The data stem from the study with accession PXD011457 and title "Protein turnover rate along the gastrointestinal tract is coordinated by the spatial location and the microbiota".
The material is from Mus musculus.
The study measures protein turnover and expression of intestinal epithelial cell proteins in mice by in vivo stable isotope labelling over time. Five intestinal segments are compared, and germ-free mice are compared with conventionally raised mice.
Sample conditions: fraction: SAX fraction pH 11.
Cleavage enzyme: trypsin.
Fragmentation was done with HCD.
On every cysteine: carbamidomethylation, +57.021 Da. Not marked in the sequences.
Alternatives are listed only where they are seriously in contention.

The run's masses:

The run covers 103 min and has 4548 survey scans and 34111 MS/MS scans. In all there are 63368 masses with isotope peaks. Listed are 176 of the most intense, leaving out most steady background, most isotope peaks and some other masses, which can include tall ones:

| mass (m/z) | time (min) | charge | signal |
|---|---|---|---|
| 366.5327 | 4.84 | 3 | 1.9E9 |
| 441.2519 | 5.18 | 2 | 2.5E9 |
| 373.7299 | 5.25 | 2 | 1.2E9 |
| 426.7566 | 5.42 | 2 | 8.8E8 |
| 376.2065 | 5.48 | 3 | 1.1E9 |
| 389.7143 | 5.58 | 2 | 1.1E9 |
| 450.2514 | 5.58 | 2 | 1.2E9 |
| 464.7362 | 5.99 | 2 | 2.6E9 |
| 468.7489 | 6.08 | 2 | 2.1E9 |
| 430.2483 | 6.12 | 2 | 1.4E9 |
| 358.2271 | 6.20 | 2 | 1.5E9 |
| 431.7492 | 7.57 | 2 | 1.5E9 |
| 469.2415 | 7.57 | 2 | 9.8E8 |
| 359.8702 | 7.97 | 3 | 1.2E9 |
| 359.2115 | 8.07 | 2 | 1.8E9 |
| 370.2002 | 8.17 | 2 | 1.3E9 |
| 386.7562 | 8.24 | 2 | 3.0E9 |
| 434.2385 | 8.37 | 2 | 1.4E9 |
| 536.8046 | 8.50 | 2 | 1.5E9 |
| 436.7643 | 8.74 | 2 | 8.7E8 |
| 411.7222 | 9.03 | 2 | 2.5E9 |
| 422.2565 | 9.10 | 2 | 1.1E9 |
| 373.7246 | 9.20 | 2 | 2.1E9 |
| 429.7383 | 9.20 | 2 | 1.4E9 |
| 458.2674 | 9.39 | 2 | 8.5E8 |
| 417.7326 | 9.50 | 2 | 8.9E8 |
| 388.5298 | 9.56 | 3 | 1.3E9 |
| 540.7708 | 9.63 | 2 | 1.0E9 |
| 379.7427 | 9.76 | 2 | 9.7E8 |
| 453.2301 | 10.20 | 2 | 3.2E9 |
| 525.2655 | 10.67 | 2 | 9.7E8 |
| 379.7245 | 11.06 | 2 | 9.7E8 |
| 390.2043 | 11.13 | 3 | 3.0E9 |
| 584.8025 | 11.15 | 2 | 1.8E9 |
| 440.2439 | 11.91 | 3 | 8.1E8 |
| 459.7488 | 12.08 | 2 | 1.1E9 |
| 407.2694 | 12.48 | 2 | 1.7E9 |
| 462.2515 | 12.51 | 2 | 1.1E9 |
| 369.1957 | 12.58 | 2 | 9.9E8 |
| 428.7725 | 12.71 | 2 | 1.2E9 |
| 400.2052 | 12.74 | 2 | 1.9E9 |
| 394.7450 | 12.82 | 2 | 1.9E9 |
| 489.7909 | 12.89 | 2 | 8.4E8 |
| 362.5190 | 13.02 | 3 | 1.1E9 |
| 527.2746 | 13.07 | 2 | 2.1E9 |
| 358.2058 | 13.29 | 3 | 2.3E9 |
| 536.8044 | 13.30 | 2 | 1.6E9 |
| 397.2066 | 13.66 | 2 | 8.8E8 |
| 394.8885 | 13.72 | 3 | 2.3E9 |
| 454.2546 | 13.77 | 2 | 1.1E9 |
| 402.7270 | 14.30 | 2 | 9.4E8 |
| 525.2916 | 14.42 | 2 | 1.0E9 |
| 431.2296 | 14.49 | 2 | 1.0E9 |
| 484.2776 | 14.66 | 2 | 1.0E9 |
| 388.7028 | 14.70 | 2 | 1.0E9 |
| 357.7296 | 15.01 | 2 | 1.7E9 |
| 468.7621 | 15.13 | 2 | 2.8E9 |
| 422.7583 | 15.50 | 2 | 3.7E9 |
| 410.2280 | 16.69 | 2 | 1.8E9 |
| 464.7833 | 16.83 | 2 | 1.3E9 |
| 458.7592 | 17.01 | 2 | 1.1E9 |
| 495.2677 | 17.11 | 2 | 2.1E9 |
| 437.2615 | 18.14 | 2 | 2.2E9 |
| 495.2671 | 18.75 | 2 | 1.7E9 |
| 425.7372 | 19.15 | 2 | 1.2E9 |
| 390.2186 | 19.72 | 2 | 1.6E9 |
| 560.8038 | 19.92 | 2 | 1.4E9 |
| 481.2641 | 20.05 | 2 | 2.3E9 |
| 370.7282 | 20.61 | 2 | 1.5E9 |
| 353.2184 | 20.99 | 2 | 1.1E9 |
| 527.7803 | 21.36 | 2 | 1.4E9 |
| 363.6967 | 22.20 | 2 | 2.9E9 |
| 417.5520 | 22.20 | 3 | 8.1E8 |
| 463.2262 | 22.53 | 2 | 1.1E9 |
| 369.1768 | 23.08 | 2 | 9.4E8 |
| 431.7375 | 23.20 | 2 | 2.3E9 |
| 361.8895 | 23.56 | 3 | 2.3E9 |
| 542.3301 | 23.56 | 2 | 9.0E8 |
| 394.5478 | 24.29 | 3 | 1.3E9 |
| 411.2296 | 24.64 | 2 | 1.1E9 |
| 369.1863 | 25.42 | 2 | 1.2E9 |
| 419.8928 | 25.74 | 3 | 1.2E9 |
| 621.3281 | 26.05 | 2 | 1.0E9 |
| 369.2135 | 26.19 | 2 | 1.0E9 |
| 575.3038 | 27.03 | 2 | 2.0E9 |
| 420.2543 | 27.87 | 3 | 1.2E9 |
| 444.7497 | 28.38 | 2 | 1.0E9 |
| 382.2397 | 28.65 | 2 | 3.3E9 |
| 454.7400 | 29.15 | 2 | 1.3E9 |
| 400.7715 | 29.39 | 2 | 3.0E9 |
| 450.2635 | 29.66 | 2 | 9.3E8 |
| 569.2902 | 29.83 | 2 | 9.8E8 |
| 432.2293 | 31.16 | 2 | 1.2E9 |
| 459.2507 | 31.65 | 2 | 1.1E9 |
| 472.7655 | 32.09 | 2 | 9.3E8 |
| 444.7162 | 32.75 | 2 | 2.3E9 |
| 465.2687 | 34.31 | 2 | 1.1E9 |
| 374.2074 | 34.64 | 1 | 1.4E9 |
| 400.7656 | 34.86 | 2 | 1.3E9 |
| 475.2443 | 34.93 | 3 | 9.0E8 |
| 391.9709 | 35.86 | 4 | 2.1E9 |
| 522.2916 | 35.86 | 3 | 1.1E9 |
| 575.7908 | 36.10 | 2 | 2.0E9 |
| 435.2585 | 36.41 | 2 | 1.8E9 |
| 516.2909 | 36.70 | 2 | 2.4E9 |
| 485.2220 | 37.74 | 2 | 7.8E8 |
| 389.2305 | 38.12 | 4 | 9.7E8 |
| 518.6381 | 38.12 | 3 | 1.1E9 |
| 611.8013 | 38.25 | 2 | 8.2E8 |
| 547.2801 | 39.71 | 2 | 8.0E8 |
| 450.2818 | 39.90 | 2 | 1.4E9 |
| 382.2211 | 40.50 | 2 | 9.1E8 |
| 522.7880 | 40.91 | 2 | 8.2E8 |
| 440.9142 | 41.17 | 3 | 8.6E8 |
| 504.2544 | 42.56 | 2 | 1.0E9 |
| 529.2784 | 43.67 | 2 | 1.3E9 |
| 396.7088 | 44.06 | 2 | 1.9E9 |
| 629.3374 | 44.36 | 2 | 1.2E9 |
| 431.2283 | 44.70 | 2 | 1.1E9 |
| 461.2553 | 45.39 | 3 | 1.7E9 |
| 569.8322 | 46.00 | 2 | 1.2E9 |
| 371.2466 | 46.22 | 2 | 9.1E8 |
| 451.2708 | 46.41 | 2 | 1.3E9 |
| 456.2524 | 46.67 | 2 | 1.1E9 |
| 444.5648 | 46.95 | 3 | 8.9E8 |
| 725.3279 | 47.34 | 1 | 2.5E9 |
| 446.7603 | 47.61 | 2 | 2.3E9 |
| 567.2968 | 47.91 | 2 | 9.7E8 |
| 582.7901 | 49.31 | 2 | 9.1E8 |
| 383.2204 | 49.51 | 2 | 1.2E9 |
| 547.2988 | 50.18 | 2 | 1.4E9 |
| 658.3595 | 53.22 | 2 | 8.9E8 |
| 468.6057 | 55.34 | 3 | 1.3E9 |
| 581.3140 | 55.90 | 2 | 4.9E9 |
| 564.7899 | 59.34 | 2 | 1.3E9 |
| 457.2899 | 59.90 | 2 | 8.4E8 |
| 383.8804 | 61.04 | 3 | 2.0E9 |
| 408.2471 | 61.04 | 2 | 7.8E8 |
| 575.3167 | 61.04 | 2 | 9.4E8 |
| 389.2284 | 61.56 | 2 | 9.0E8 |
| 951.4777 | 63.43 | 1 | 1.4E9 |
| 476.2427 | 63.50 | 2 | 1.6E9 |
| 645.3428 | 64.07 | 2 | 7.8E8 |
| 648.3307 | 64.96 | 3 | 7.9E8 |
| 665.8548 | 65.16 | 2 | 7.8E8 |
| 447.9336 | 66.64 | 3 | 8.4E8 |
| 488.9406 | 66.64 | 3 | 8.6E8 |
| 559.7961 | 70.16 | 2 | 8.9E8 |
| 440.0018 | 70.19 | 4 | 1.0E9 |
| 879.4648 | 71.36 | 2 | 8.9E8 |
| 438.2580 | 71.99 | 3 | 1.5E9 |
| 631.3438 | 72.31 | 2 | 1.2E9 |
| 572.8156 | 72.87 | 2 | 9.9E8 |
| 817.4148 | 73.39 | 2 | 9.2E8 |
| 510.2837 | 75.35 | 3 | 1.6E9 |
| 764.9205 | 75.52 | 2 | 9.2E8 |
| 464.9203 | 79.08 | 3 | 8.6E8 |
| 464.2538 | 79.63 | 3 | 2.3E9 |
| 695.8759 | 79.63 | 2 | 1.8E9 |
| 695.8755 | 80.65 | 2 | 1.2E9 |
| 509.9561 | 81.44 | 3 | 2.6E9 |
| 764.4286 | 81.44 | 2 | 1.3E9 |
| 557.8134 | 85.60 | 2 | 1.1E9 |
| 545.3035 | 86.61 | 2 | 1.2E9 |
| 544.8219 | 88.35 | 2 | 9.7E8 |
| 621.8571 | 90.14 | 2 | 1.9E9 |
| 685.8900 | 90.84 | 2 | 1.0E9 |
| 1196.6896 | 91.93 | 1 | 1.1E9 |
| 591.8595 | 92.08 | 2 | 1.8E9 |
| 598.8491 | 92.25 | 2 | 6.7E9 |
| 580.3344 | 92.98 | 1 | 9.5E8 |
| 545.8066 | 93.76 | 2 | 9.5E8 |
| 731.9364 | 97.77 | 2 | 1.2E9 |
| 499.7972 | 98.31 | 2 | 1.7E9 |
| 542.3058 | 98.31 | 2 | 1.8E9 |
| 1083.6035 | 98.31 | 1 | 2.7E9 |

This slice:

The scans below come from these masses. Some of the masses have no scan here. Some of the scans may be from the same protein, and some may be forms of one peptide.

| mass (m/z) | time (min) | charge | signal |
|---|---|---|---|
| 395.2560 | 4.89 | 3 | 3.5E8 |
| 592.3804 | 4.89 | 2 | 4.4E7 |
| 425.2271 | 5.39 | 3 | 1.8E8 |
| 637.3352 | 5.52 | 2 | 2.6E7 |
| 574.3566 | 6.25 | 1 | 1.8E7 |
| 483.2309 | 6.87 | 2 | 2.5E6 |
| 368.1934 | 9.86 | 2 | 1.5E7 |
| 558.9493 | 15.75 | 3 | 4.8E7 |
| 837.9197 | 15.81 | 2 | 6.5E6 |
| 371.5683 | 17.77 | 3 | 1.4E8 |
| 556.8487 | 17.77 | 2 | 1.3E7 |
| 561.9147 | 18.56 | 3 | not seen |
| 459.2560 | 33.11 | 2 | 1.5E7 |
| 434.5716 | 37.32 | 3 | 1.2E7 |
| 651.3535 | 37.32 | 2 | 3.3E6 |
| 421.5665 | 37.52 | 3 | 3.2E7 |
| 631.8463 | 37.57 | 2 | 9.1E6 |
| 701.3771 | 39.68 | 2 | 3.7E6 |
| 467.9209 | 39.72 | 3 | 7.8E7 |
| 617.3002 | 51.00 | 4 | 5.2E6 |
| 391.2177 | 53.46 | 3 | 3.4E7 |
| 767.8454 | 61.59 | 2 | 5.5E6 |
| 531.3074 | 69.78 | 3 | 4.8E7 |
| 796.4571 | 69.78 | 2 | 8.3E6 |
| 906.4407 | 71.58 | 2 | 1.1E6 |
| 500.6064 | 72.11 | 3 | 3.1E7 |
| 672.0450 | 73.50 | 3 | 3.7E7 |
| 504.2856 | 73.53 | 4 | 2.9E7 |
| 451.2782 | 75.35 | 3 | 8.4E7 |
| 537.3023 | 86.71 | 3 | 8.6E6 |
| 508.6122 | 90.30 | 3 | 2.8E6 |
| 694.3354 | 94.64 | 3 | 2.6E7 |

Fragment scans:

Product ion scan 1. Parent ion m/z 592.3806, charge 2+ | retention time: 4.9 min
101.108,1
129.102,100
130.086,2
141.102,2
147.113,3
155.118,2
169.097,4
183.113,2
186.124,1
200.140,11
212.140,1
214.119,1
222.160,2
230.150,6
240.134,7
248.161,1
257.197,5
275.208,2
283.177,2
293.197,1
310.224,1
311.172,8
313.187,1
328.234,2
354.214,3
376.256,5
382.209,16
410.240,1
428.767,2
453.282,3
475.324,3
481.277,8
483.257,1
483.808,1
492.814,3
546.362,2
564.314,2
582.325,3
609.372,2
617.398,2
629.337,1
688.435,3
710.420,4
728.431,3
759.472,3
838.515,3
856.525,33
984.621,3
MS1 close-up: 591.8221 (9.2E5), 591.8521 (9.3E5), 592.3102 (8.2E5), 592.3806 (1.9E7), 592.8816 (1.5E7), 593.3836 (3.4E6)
Leading candidate: AKKPAAAAVTKK
Estimated confidence: 0.99
Also possible: none
From: Histone H1.2 (H1-2, P15864)
Matched peaks: 101.11 is Imm-K, 129.10 is y1-H2O, 130.09 is y1-NH3, 147.11 is y1, 183.11 is b2-NH3, 200.14 is b2, 214.12 is internal AAA, 240.13 is internal PAA, 257.20 is y2-H2O, 275.21 is y2, 310.22 is b3-H2O, 311.17 is internal PAAA, 313.19 is internal AAAV, 328.23 is b3, 376.26 is y3, 382.21 is internal PAAAA, 428.77 is y9++, 475.32 is y4, 481.28 is internal PAAAAV, 483.81 is y10-H2O++, 492.81 is y10++, 546.36 is y5, 617.40 is y6, 688.44 is y7, 759.47 is y8, 838.52 is y9-H2O, 856.53 is y9, 984.62 is y10

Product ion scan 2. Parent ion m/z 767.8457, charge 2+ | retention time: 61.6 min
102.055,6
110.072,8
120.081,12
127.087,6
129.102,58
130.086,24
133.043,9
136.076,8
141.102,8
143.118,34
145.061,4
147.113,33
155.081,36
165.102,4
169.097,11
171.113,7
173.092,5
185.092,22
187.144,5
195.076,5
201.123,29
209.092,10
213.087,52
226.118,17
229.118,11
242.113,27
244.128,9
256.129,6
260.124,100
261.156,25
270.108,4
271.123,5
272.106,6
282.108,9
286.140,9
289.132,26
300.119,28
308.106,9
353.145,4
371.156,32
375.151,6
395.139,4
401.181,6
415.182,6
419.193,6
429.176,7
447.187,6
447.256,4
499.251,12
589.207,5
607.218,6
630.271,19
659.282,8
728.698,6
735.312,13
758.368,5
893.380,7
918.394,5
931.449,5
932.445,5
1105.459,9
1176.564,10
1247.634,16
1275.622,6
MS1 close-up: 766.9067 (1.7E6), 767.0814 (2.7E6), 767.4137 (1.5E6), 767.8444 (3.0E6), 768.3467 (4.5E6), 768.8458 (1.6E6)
Leading candidate: GLPDSFCKPASDPGS
Estimated confidence: 0.90
Also possible: none
From: N-acetylglutamate synthase, mitochondrial (Nags, Q8R4H7)
Matched peaks: 120.08 is Imm-F, 133.04 is Imm-C(cam), 143.12 is a2, 145.06 is y2-H2O, 171.11 is b2, 242.11 is y3-H2O, 256.13 is internal PAS, 260.12 is y3, 270.11 is internal DPG, 282.11 is internal PDS-H2O, 300.12 is internal PDS, 371.16 is internal PASD, 375.15 is y4, 395.14 is internal SFC, 447.19 is internal PDSF, 607.22 is internal PDSFC, 630.27 is y7, 735.31 is internal PDSFCK, 758.37 is y8, 918.39 is y9
Further peaks fit a co-eluting peptide: DLGEIGRGAYGSVNK [z=2] - 147.11 is y1, 229.12 is b2, 261.16 is y2, 286.14 is b3, 415.18 is b4, 447.26 is y4, 1176.56 is b12

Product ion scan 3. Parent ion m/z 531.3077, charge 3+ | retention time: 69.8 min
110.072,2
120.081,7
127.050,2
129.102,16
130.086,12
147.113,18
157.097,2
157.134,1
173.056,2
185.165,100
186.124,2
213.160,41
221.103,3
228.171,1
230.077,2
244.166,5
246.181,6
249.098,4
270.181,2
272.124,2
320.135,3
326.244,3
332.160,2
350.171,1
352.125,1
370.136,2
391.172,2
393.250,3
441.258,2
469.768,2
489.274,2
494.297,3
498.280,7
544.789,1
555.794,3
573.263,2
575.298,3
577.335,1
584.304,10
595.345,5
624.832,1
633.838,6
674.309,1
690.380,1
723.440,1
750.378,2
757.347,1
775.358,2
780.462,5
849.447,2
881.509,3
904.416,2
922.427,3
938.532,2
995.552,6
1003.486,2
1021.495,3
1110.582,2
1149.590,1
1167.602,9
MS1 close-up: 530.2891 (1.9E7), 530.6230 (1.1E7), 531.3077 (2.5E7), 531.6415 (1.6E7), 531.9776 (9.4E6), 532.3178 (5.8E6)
Leading candidate: LVLVGDGGTGKTTFVK
Estimated confidence: 0.99
Also possible: none
From: GTP-binding nuclear protein Ran (Ran, P62827)
Matched peaks: 120.08 is Imm-F, 129.10 is y1-H2O, 130.09 is y1-NH3, 147.11 is y1, 157.10 is internal VG, 173.06 is internal GD, 185.17 is a2, 186.12 is internal GK, 213.16 is b2, 228.17 is y2-H2O, 230.08 is internal GDG, 246.18 is y2, 270.18 is internal LVG, 272.12 is internal VGD, 326.24 is b3, 332.16 is internal TTF-H2O, 350.17 is internal TTF, 393.25 is y3, 441.26 is y8++, 469.77 is y9++, 489.27 is y10-H2O++, 494.30 is y4, 498.28 is y10++, 555.79 is y11++, 575.30 is y12-H2O++, 577.34 is y5-H2O, 584.30 is y12++, 595.35 is y5, 624.83 is y13-H2O++, 633.84 is y13++, 690.38 is y14++, 723.44 is y6, 780.46 is y7, 881.51 is y8, 938.53 is y9, 995.55 is y10, 1110.58 is y11, 1149.59 is y12-H2O, 1167.60 is y12

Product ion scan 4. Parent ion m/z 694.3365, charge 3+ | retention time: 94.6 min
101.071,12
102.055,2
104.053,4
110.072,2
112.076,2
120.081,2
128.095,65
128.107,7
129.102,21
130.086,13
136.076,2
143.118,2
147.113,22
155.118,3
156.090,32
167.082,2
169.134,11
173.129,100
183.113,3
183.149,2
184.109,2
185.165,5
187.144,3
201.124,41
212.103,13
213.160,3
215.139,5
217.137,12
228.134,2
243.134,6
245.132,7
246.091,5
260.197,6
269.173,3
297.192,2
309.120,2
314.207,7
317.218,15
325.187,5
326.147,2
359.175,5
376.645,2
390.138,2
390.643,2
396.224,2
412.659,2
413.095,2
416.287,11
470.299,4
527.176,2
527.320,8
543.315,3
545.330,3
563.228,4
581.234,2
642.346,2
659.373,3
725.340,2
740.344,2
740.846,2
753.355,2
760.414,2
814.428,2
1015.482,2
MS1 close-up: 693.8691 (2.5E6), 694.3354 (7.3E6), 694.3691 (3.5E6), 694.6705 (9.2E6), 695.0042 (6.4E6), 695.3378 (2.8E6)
Leading candidate: unidentified

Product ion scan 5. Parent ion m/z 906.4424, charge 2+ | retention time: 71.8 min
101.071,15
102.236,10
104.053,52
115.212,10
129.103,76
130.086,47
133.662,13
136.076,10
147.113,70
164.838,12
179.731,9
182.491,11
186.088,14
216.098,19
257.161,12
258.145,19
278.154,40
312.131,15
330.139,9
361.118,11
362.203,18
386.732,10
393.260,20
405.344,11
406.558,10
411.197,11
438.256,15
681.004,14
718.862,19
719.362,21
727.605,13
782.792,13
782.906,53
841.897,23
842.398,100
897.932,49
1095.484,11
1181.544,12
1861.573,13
Leading candidate: unknown

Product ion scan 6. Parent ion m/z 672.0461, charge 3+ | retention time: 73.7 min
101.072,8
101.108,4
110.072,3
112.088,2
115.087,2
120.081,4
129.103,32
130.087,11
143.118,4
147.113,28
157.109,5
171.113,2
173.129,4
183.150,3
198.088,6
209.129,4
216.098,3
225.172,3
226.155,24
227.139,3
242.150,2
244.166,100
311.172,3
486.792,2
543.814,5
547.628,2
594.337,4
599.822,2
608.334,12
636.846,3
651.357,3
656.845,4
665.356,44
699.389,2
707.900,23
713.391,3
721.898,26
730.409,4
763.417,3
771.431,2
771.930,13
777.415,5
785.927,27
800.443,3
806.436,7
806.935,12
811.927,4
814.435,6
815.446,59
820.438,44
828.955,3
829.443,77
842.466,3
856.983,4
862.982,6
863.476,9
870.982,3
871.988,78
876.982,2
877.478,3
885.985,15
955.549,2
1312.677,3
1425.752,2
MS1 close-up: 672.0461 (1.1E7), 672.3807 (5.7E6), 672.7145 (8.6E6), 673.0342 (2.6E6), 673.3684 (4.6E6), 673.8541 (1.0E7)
Leading candidate: RIAYGARALNEGGLQSIPK
Estimated confidence: 0.99
Also possible: none
From: Electron transfer flavoprotein-ubiquinone oxidoreductase, mitochondrial (Etfdh, Q921G7)
Matched peaks: 101.07 is Imm-Q, 101.11 is Imm-K, 112.09 is Imm-R-NH3, 129.10 is y1-H2O, 130.09 is y1-NH3, 143.12 is internal GL-CO, 147.11 is y1, 171.11 is internal GL, 198.09 is internal QS-H2O, 216.10 is internal QS, 226.16 is y2-H2O, 227.14 is y2-NH3, 242.15 is internal LQ, 244.17 is y2, 486.79 is b9++, 543.81 is b10++, 599.82 is b11-NH3++, 608.33 is b11++, 636.85 is b12++, 656.85 is b13-NH3++, 665.36 is b13++, 713.39 is b14-NH3++, 721.90 is b14++, 771.43 is b7-NH3, 777.42 is b15-NH3++, 785.93 is b15++, 820.44 is b16-H2O++, 829.44 is b16++, 842.47 is b8-NH3, 876.98 is b17-H2O++, 877.48 is b17-NH3++, 885.99 is b17++, 955.55 is b9-NH3, 1312.68 is b13-NH3, 1425.75 is b14-NH3

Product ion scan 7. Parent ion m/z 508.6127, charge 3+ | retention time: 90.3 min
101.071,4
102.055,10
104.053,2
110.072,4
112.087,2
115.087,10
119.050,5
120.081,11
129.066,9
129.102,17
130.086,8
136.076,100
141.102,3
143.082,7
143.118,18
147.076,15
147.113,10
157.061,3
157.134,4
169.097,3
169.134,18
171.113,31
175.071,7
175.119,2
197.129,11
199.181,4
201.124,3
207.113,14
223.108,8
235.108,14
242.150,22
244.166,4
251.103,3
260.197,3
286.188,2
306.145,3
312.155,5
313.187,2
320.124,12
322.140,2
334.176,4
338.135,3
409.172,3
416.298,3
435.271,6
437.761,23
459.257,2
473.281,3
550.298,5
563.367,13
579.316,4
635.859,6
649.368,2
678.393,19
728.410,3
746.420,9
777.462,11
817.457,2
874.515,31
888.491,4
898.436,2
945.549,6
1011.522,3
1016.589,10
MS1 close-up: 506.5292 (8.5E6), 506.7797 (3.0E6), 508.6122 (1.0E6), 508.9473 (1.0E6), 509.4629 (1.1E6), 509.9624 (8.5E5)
Leading candidate: SSYAVAAPVDFLRK
Estimated confidence: 0.99
Also possible: none
From: Membrane-associated phosphatidylinositol transfer protein 1 (Pitpnm1, O35954)
Matched peaks: 112.09 is Imm-R-NH3, 115.09 is internal AA-CO, 120.08 is Imm-F, 129.10 is y1-H2O, 130.09 is y1-NH3, 136.08 is Imm-Y, 141.10 is internal AP-CO, 143.08 is internal AA, 143.12 is internal AV-CO, 147.08 is a2, 147.11 is y1, 157.06 is b2-H2O, 169.10 is internal AP, 169.13 is internal PV-CO, 171.11 is internal AV, 175.07 is b2, 197.13 is internal PV, 207.11 is internal YA-CO, 223.11 is internal SY-CO, 235.11 is internal YA, 242.15 is internal AVA, 251.10 is internal SY, 286.19 is y2-NH3, 312.16 is internal PVD, 313.19 is internal AVAA, 320.12 is b3-H2O, 322.14 is internal SYA, 334.18 is internal YAV, 338.14 is b3, 409.17 is b4, 416.30 is y3, 437.76 is y7++, 473.28 is y8++, 563.37 is y4, 678.39 is y5, 728.41 is internal PVDFLR, 777.46 is y6, 874.52 is y7, 945.55 is y8, 1016.59 is y9

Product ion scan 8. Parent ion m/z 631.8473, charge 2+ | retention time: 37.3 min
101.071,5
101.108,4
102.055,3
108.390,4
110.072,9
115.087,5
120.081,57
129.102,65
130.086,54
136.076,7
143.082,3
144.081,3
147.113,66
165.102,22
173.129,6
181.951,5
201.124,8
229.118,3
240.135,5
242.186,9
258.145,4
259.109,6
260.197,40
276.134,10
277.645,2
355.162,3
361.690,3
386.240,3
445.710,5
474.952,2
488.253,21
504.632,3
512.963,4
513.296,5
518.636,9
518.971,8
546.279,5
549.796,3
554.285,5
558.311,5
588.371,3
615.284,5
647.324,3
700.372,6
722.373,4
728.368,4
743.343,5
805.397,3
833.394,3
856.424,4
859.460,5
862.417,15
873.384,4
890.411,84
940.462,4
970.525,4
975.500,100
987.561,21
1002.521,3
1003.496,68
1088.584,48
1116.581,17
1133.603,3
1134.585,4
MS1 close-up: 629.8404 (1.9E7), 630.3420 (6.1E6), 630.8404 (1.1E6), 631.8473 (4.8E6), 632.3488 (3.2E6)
Leading candidate: FQGGREASGILK
Estimated confidence: 0.99
Also possible: none
From: U6 snRNA-associated Sm-like protein LSm7 (Lsm7, Q9CQQ8)
Matched peaks: 101.07 is Imm-Q, 101.11 is Imm-K, 102.06 is Imm-E, 120.08 is Imm-F, 129.10 is y1-H2O, 130.09 is y1-NH3, 147.11 is y1, 240.14 is internal SGI-H2O, 242.19 is y2-H2O, 258.15 is internal SGI, 259.11 is b2-NH3, 260.20 is y2, 276.13 is b2, 445.71 is b9++, 546.28 is b5, 558.31 is y11++, 588.37 is y6, 805.40 is a8, 833.39 is b8, 862.42 is a9, 873.38 is b9-NH3, 890.41 is b9, 970.53 is y10-NH3, 975.50 is a10, 987.56 is y10, 1003.50 is b10, 1088.58 is a11, 1116.58 is b11

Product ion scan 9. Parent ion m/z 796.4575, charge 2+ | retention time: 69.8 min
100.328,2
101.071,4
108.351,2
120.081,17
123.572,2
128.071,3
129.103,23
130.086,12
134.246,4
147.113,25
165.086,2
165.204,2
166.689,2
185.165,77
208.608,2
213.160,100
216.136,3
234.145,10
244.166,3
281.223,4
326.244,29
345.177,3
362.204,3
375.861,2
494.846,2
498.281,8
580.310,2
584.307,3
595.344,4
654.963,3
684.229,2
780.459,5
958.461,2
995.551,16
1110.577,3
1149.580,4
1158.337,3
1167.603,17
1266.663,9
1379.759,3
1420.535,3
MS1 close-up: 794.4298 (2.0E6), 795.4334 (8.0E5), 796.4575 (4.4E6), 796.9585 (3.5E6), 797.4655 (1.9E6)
The same neutral mass as scan 3, in a different charge state and at about the same time. Recurring here: scan 3's y1, y5, y7, y10, y10++, y11, y12 and y12++.
Leading candidate: LVLVGDGGTGKTTFVK
Estimated confidence: 0.99
Also possible: none
From: GTP-binding nuclear protein Ran (Ran, P62827)
Matched peaks: 120.08 is Imm-F, 129.10 is y1-H2O, 130.09 is y1-NH3, 147.11 is y1, 185.17 is a2, 213.16 is b2, 326.24 is b3, 498.28 is y10++, 584.31 is y12++, 595.34 is y5, 780.46 is y7, 995.55 is y10, 1110.58 is y11, 1149.58 is y12-H2O, 1167.60 is y12, 1266.66 is y13, 1379.76 is y14

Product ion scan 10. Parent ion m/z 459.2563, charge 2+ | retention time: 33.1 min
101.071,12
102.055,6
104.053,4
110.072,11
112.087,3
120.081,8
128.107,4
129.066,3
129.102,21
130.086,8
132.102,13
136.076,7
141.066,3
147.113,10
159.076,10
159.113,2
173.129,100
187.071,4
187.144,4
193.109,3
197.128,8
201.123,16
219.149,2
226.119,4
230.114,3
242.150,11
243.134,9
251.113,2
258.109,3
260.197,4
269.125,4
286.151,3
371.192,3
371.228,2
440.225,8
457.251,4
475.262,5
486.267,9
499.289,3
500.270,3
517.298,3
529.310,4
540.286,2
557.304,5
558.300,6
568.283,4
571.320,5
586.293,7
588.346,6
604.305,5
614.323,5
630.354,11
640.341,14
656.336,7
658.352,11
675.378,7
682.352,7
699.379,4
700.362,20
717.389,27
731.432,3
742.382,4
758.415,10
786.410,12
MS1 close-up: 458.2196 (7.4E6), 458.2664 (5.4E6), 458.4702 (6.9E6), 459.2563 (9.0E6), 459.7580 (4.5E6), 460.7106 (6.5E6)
Leading candidate: SLERATQL
Estimated confidence: 0.99
Also possible: none
From: COMM domain-containing protein 3 (Commd3, Q63829)
Matched peaks: 101.07 is Imm-Q, 102.06 is Imm-E, 112.09 is Imm-R-NH3, 132.10 is y1, 173.13 is a2, 201.12 is b2, 230.11 is internal TQ, 242.15 is y2-H2O, 243.13 is y2-NH3, 286.15 is internal ER, 457.25 is internal RATQ, 486.27 is b4, 529.31 is a5, 557.30 is b5, 571.32 is y5-NH3, 588.35 is y5, 630.35 is a6, 640.34 is b6-H2O, 658.35 is b6, 699.38 is y6-H2O, 700.36 is y6-NH3, 717.39 is y6, 758.42 is a7, 786.41 is b7

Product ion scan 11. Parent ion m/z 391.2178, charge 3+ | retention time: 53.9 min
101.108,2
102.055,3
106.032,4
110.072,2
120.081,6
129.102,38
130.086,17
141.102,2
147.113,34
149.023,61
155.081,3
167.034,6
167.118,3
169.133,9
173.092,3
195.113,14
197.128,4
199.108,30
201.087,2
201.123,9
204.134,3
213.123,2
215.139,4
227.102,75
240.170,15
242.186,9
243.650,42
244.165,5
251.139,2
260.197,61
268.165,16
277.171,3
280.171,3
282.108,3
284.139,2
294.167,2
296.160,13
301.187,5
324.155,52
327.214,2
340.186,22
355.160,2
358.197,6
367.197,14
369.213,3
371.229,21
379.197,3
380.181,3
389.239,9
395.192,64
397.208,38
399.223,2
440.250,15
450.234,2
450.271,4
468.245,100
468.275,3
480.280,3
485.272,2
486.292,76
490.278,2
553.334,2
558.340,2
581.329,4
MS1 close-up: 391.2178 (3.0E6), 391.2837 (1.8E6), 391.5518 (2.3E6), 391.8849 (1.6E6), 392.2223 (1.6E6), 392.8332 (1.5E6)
Leading candidate: no confident match

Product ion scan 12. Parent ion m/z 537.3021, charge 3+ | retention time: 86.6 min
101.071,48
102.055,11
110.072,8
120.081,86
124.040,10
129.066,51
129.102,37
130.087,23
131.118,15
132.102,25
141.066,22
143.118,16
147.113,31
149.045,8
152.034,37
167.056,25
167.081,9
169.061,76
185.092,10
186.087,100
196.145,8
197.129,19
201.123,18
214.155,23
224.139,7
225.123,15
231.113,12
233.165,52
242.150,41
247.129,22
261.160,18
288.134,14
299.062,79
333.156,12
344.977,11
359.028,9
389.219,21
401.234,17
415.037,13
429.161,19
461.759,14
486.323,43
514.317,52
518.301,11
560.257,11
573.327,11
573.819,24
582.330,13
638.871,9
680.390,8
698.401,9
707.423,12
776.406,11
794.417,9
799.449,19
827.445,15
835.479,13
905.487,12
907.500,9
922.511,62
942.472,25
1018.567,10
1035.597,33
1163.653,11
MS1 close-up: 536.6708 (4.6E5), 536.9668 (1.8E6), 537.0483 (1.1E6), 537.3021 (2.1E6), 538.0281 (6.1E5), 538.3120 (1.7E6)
Leading candidate: GQFLQLSQYRQLK picked at isotope +1
Estimated confidence: 0.99
Also possible: none
From: GDH/6PGL endoplasmic bifunctional protein (H6pd, Q8CFX1)
Matched peaks: 101.07 is Imm-Q, 120.08 is Imm-F, 129.10 is y1-H2O, 130.09 is y1-NH3, 147.11 is y1, 169.06 is b2-NH3, 186.09 is b2, 333.16 is b3, 389.22 is internal QFL, 461.76 is y7++, 518.30 is y8++, 573.33 is y9-H2O++, 573.82 is y9-NH3++, 582.33 is y9++, 638.87 is y10++, 707.42 is y5, 835.48 is y6, 905.49 is y7-NH3, 922.51 is y7, 1018.57 is y8-NH3, 1035.60 is y8, 1163.65 is y9

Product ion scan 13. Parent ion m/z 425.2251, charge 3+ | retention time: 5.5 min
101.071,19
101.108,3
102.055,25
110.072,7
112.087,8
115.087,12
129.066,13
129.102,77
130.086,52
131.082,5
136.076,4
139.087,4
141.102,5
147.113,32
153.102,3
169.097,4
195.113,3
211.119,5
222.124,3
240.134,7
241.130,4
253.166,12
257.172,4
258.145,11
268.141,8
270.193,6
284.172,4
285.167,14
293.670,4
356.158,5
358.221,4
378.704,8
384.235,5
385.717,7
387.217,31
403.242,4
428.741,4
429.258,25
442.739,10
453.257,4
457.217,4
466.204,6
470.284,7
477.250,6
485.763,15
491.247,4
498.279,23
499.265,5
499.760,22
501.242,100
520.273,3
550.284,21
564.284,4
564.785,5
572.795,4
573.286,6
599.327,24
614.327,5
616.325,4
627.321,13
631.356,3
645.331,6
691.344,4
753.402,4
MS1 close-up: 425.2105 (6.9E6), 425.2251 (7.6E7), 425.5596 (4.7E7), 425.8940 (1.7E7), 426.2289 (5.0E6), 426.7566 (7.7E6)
Leading candidate: GARTDLRNNEK
Estimated confidence: 0.99
Also possible: none
From: Osteoclast-stimulating factor 1 (Ostf1, Q62422)
Matched peaks: 101.07 is a2, 101.11 is Imm-K, 102.06 is Imm-E, 112.09 is Imm-R-NH3, 129.07 is b2, 129.10 is y1-H2O, 130.09 is y1-NH3, 147.11 is y1, 257.17 is a3, 258.15 is y2-H2O, 268.14 is b3-NH3, 270.19 is internal LR, 285.17 is b3, 378.70 is y6-NH3++, 384.24 is internal LRN, 385.72 is b7++, 387.22 is y6++, 442.74 is b8++, 491.25 is b9-NH3++, 498.28 is internal LRNN, 499.27 is internal DLRN, 499.76 is b9++, 501.24 is b5, 564.28 is b10++, 564.79 is b10++ M+1, 614.33 is b6, 753.40 is b7-NH3

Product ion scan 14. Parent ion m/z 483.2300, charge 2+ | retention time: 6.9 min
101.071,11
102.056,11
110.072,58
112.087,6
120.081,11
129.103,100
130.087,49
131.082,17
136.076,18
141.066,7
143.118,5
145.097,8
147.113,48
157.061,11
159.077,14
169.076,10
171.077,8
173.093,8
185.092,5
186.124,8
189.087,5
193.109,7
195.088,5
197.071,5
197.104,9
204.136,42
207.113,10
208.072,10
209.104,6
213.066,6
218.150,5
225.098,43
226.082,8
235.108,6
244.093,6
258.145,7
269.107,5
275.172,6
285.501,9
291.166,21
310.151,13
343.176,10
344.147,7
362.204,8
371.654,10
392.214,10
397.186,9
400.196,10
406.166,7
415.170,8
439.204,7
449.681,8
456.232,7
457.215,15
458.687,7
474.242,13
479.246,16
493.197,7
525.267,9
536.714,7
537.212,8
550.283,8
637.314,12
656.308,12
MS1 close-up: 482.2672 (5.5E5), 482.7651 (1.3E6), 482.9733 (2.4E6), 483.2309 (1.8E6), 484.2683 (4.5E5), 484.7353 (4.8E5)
Leading candidate: TAHMYSGAK
Estimated confidence: 0.99
Also possible: none
From: BUD13 homolog (Bud13, Q8R149)
Matched peaks: 110.07 is Imm-H, 129.10 is y1-H2O, 130.09 is y1-NH3, 136.08 is Imm-Y, 145.10 is a2, 147.11 is y1, 173.09 is b2, 218.15 is y2, 258.15 is y3-NH3, 275.17 is y3, 310.15 is b3, 362.20 is y4, 397.19 is y7++, 525.27 is y5, 656.31 is y6

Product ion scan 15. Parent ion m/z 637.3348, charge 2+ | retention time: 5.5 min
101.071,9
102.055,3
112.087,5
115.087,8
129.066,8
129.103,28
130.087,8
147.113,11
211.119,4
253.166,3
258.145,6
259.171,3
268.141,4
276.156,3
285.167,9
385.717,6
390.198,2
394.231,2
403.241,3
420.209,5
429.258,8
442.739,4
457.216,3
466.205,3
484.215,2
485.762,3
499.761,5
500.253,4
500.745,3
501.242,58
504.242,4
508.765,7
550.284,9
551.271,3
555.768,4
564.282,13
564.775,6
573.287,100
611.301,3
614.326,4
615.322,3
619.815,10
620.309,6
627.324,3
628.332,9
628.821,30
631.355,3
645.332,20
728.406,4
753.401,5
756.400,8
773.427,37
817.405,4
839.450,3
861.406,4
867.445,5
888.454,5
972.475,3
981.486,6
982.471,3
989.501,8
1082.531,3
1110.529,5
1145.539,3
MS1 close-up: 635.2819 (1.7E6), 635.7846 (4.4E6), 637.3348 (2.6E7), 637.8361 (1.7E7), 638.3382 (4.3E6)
The same neutral mass as scan 13, at another charge and at about the same time. Shared peaks include scan 13's b3, b5, b6, b7++, b8++, b9++, b10++ and y1.
Leading candidate: GARTDLRNNEK
Estimated confidence: 0.99
Also possible: none
From: Osteoclast-stimulating factor 1 (Ostf1, Q62422)
Matched peaks: 101.07 is a2, 102.06 is Imm-E, 112.09 is Imm-R-NH3, 129.07 is b2, 129.10 is y1-H2O, 130.09 is y1-NH3, 147.11 is y1, 258.15 is y2-H2O, 268.14 is b3-NH3, 276.16 is y2, 285.17 is b3, 385.72 is b7++, 390.20 is y3, 442.74 is b8++, 484.22 is b5-NH3, 499.76 is b9++, 501.24 is b5, 504.24 is y4, 555.77 is b10-NH3++, 564.28 is b10++, 614.33 is b6, 628.33 is parent-H2O++, 628.82 is parent-NH3++, 753.40 is b7-NH3, 756.40 is y6-NH3, 773.43 is y6, 867.45 is b8-NH3, 888.45 is y7, 972.48 is y8-NH3, 981.49 is b9-NH3, 989.50 is y8, 1110.53 is b10-NH3

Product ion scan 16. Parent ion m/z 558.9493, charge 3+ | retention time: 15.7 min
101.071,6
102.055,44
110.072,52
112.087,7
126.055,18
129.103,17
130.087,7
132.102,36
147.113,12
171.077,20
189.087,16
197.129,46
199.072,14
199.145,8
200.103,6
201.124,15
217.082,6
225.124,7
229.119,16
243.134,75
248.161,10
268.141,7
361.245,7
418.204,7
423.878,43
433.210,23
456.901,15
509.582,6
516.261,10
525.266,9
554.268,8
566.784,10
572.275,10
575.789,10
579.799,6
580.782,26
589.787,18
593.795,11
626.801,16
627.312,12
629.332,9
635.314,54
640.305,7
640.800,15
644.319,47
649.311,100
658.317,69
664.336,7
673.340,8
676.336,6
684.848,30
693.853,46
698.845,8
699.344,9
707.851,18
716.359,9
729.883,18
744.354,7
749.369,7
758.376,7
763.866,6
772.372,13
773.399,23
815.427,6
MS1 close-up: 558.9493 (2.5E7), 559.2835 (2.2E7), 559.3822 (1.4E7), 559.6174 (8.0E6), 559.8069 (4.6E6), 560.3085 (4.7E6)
Leading candidate: ESAQRPSHREHVEL
Estimated confidence: 0.99
Also possible: none
From: Carboxylesterase 1D (Ces1d, Q8VCT4)
Matched peaks: 101.07 is Imm-Q, 102.06 is a1, 110.07 is Imm-H, 112.09 is Imm-R-NH3, 132.10 is y1, 189.09 is a2, 199.07 is b2-H2O, 200.10 is internal AQ, 201.12 is internal VE-CO, 217.08 is b2, 229.12 is internal VE, 243.13 is y2-H2O, 516.26 is b9-H2O++, 525.27 is b9++, 554.27 is b5-H2O, 572.28 is b5, 580.78 is b10-H2O++, 589.79 is b10++, 649.31 is b11-H2O++, 658.32 is b11++, 698.85 is b12-H2O++, 699.34 is b12-NH3++, 707.85 is b12++, 729.88 is y12++, 744.35 is internal PSHREH, 763.87 is b13-NH3++, 772.37 is b13++, 773.40 is y13++

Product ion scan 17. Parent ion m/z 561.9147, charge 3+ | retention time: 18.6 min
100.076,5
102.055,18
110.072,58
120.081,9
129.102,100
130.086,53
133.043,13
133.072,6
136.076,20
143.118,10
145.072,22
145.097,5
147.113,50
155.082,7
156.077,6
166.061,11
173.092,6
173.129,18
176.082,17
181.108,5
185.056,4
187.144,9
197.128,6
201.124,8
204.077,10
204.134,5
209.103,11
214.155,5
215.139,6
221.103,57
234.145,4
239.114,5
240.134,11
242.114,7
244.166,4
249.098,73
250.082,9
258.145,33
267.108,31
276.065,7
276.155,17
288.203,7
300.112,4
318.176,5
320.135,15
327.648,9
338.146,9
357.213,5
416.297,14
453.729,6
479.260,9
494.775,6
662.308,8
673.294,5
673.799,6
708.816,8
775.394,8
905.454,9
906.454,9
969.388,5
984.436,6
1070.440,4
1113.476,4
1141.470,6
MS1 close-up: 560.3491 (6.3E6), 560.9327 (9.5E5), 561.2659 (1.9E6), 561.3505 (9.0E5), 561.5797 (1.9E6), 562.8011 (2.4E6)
Leading candidate: EHATSLCRCYEEK picked at isotope +1
Estimated confidence: 0.85
Also possible: something else (confidence 0.15)
From: COMM domain-containing protein 4 (Commd4, Q9CQ02)
Matched peaks: 102.06 is a1, 110.07 is Imm-H, 129.10 is y1-H2O, 130.09 is y1-NH3, 133.04 is Imm-C(cam), 136.08 is Imm-Y, 145.10 is internal AT-CO, 147.11 is y1, 155.08 is internal AT-H2O, 173.09 is internal AT, 173.13 is internal SL-CO, 181.11 is internal HA-CO, 201.12 is internal SL, 209.10 is internal HA, 239.11 is a2, 249.10 is b2-H2O, 258.15 is y2-H2O, 267.11 is b2, 276.16 is y2, 320.14 is b3-H2O, 338.15 is b3, 673.29 is y10++, 673.80 is y10++ M+1, 708.82 is y11++

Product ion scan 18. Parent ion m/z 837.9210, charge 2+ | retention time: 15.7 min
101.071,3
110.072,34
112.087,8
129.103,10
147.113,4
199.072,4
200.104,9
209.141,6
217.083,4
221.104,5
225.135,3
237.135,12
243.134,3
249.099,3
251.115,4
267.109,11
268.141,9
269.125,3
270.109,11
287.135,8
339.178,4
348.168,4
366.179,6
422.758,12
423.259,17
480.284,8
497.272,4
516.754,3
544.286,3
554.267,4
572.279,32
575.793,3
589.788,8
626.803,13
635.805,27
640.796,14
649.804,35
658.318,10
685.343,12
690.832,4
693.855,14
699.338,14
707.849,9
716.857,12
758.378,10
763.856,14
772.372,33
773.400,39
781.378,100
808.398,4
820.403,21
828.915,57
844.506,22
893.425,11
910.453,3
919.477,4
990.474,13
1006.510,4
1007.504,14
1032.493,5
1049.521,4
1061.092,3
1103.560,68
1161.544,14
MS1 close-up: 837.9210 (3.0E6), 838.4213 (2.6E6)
Same neutral mass as scan 16, at another charge and at about the same time. The peaks in common include scan 16's b2, b5, b10++, b11++, b12++, b13++ and y13++.
Leading candidate: ESAQRPSHREHVEL
Estimated confidence: 0.99
Also possible: none
From: Carboxylesterase 1D (Ces1d, Q8VCT4)
Matched peaks: 101.07 is Imm-Q, 110.07 is Imm-H, 112.09 is Imm-R-NH3, 199.07 is b2-H2O, 200.10 is internal AQ, 209.14 is internal HV-CO, 217.08 is b2, 237.14 is internal HV, 243.13 is y2-H2O, 249.10 is internal EH-H2O, 267.11 is internal EH, 269.13 is internal SAQ-H2O, 270.11 is b3-H2O, 287.14 is internal SAQ, 348.17 is internal EHV-H2O, 366.18 is internal EHV, 497.27 is y4, 516.75 is b9-NH3++, 544.29 is a5, 554.27 is b5-H2O, 572.28 is b5, 589.79 is b10++, 649.80 is b11-NH3++, 658.32 is b11++, 699.34 is b12-NH3++, 707.85 is b12++, 763.86 is b13-NH3++, 772.37 is b13++, 773.40 is y13++, 828.92 is parent-H2O++, 893.43 is b8, 919.48 is y7, 1006.51 is y8, 1032.49 is b9-NH3, 1049.52 is b9, 1103.56 is y9, 1161.54 is b10-NH3

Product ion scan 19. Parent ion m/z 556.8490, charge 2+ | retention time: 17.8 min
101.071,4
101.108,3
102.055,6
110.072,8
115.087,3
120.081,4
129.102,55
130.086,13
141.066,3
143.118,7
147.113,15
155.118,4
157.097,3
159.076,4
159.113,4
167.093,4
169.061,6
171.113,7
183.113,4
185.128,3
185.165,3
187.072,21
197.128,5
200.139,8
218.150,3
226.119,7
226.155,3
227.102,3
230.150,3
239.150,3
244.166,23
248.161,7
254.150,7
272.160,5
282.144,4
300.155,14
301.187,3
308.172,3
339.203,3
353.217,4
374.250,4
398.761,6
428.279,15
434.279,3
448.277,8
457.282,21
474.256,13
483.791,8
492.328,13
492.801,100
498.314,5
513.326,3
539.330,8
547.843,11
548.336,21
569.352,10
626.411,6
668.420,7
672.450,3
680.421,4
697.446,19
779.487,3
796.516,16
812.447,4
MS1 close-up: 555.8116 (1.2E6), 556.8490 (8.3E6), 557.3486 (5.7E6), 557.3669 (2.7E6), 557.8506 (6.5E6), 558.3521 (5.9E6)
Leading candidate: EGIVALRRAK
Estimated confidence: 0.99
Also possible: none
From: T-complex protein 1 subunit zeta (Cct6a, P80317)
Matched peaks: 101.11 is Imm-K, 102.06 is a1, 129.10 is y1-H2O, 130.09 is y1-NH3, 147.11 is y1, 159.08 is a2, 169.06 is b2-H2O, 187.07 is b2, 200.14 is y2-H2O, 218.15 is y2, 272.16 is a3, 282.14 is b3-H2O, 300.16 is b3, 374.25 is y3, 398.76 is y7-NH3++, 448.28 is b8++, 483.79 is b9++, 492.33 is y9++, 513.33 is y4-NH3, 547.84 is parent-H2O++, 548.34 is parent-NH3++, 626.41 is y5-NH3, 697.45 is y6-NH3, 796.52 is y7-NH3

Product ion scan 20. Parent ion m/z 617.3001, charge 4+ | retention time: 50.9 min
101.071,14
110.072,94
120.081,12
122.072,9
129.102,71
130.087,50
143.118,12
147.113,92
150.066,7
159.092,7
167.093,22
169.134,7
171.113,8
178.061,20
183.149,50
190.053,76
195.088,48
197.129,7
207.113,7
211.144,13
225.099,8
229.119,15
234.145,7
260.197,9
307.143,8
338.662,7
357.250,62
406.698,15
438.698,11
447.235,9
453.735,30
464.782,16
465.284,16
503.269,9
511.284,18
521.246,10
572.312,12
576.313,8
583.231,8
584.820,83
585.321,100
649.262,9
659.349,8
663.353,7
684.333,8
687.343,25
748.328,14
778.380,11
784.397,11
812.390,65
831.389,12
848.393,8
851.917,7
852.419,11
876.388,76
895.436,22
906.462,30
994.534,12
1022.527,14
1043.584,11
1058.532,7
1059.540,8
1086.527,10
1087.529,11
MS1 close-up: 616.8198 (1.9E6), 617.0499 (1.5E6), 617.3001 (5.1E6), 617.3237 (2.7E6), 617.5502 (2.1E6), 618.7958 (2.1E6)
Leading candidate: GHSASVHSFAFSNDSRRMASVSK picked at isotope +1
Estimated confidence: 0.90
Also possible: none
From: Transducin beta-like protein 2 (Tbl2, Q9R099)
Matched peaks: 110.07 is Imm-H, 120.08 is Imm-F, 129.10 is y1-H2O, 130.09 is y1-NH3, 147.11 is y1, 167.09 is a2, 195.09 is b2, 234.15 is y2, 338.66 is b7++, 511.28 is y9++, 521.25 is b6-H2O, 778.38 is y14++, 851.92 is y15++, 852.42 is y15++ M+1, 895.44 is y16++

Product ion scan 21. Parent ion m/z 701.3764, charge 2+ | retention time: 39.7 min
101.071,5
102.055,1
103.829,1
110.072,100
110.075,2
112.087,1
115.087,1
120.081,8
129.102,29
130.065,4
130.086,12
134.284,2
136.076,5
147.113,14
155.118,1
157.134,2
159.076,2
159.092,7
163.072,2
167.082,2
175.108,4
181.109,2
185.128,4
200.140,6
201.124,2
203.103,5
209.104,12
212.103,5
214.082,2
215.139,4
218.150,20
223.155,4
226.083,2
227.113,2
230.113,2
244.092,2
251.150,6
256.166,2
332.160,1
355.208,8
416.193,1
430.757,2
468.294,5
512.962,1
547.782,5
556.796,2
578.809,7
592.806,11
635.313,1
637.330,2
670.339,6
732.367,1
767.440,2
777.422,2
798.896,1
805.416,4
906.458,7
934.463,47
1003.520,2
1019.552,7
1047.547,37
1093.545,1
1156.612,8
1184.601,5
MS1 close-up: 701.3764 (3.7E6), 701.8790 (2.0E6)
Leading candidate: TTFERGLELHAK
Estimated confidence: 0.99
Also possible: none
From: Electron transfer flavoprotein-ubiquinone oxidoreductase, mitochondrial (Etfdh, Q921G7)
Matched peaks: 102.06 is Imm-E, 110.07 is Imm-H, 112.09 is Imm-R-NH3, 120.08 is Imm-F, 129.10 is y1-H2O, 130.09 is y1-NH3, 147.11 is y1, 175.11 is a2, 181.11 is internal HA-CO, 200.14 is y2-H2O, 201.12 is y2-NH3, 203.10 is b2, 209.10 is internal HA, 218.15 is y2, 223.16 is internal LH-CO, 251.15 is internal LH, 332.16 is b3-H2O, 355.21 is y3, 468.29 is y4, 592.81 is b10++, 635.31 is b5, 767.44 is y7, 777.42 is a7, 805.42 is b7, 934.46 is b8, 1019.55 is a9, 1047.55 is b9, 1156.61 is a10, 1184.60 is b10

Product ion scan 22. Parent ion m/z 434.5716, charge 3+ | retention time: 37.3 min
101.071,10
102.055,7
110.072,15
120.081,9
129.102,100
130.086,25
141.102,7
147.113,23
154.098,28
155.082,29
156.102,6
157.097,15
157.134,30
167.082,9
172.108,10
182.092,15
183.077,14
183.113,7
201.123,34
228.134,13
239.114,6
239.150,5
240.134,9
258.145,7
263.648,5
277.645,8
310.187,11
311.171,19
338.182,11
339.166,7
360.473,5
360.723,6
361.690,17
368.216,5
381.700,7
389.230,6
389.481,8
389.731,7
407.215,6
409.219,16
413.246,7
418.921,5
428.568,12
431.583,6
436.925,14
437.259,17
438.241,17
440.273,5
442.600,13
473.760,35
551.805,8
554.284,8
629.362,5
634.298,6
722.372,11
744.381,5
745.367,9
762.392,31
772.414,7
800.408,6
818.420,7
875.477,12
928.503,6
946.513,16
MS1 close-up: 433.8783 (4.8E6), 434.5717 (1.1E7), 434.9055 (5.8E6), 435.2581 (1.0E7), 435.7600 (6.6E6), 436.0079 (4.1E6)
Leading candidate: QAGVAIGRLCEK
Estimated confidence: 0.90
Also possible: none
From: PHD finger-like domain-containing protein 5A (Phf5a, P83870)
Matched peaks: 101.07 is a1, 102.06 is Imm-E, 129.10 is y1-H2O, 130.09 is y1-NH3, 147.11 is y1, 172.11 is a2, 182.09 is b2-H2O, 183.08 is b2-NH3, 228.13 is internal AGV, 239.11 is b3-H2O, 258.15 is y2-H2O, 338.18 is b4-H2O, 339.17 is b4-NH3, 368.22 is b8-H2O++, 381.70 is y6++, 409.22 is b5-H2O, 428.57 is parent-H2O+++, 438.24 is y7++, 473.76 is y8++, 551.81 is y10++, 744.38 is y6-H2O, 745.37 is y6-NH3, 762.39 is y6, 875.48 is y7, 928.50 is y8-H2O, 946.51 is y8

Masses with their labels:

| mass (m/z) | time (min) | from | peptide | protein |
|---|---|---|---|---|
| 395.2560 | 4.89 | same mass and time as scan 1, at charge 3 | AKKPAAAAVTKK | H1-2 |
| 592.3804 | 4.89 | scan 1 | AKKPAAAAVTKK | H1-2 |
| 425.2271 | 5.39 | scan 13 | GARTDLRNNEK | Ostf1 |
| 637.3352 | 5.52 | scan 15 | GARTDLRNNEK | Ostf1 |
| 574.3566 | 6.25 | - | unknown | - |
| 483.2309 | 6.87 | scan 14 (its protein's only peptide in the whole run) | TAHMYSGAK | Bud13 (rests on one peptide) |
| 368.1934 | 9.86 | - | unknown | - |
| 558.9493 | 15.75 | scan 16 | ESAQRPSHREHVEL | Ces1d |
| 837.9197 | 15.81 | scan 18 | ESAQRPSHREHVEL | Ces1d |
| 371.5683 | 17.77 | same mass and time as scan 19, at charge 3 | EGIVALRRAK | Cct6a |
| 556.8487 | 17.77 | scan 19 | EGIVALRRAK | Cct6a |
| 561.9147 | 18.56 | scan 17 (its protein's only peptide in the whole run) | EHATSLCRCYEEK picked at isotope +1 | Commd4 (rests on one peptide) |
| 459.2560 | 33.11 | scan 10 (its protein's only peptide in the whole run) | SLERATQL | Commd3 (rests on one peptide) |
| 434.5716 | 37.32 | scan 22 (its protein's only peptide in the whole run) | QAGVAIGRLCEK | Phf5a (rests on one peptide) |
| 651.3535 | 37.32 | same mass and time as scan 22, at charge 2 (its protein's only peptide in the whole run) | QAGVAIGRLCEK | Phf5a (rests on one peptide) |
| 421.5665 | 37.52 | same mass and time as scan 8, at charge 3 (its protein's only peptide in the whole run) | FQGGREASGILK | Lsm7 (rests on one peptide) |
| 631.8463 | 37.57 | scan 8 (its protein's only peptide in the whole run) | FQGGREASGILK | Lsm7 (rests on one peptide) |
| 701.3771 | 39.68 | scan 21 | TTFERGLELHAK | Etfdh |
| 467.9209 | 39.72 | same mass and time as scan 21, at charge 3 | TTFERGLELHAK | Etfdh |
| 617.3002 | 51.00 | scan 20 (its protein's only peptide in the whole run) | GHSASVHSFAFSNDSRRMASVSK picked at isotope +1 | Tbl2 (rests on one peptide) |
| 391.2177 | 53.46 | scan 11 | unknown | - |
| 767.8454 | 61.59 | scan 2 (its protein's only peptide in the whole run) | GLPDSFCKPASDPGS | Nags (rests on one peptide) |
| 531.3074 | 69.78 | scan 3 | LVLVGDGGTGKTTFVK | Ran |
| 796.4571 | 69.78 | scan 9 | LVLVGDGGTGKTTFVK | Ran |
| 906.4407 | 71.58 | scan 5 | unknown | - |
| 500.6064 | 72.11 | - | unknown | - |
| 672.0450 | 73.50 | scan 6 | RIAYGARALNEGGLQSIPK | Etfdh |
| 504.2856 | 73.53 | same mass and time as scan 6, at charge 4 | RIAYGARALNEGGLQSIPK | Etfdh |
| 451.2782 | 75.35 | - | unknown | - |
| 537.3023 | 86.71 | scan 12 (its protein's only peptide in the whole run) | GQFLQLSQYRQLK picked at isotope +1 | H6pd (rests on one peptide) |
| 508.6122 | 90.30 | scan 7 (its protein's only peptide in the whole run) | SSYAVAAPVDFLRK | Pitpnm1 (rests on one peptide) |
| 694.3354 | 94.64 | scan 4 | unknown | - |

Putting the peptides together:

- Scans 6 and 21: 2 peptides of Electron transfer flavoprotein-ubiquinone oxidoreductase, mitochondrial (Etfdh, Q921G7). These scans cover residues 228-239 and 357-375 of its 616 residues.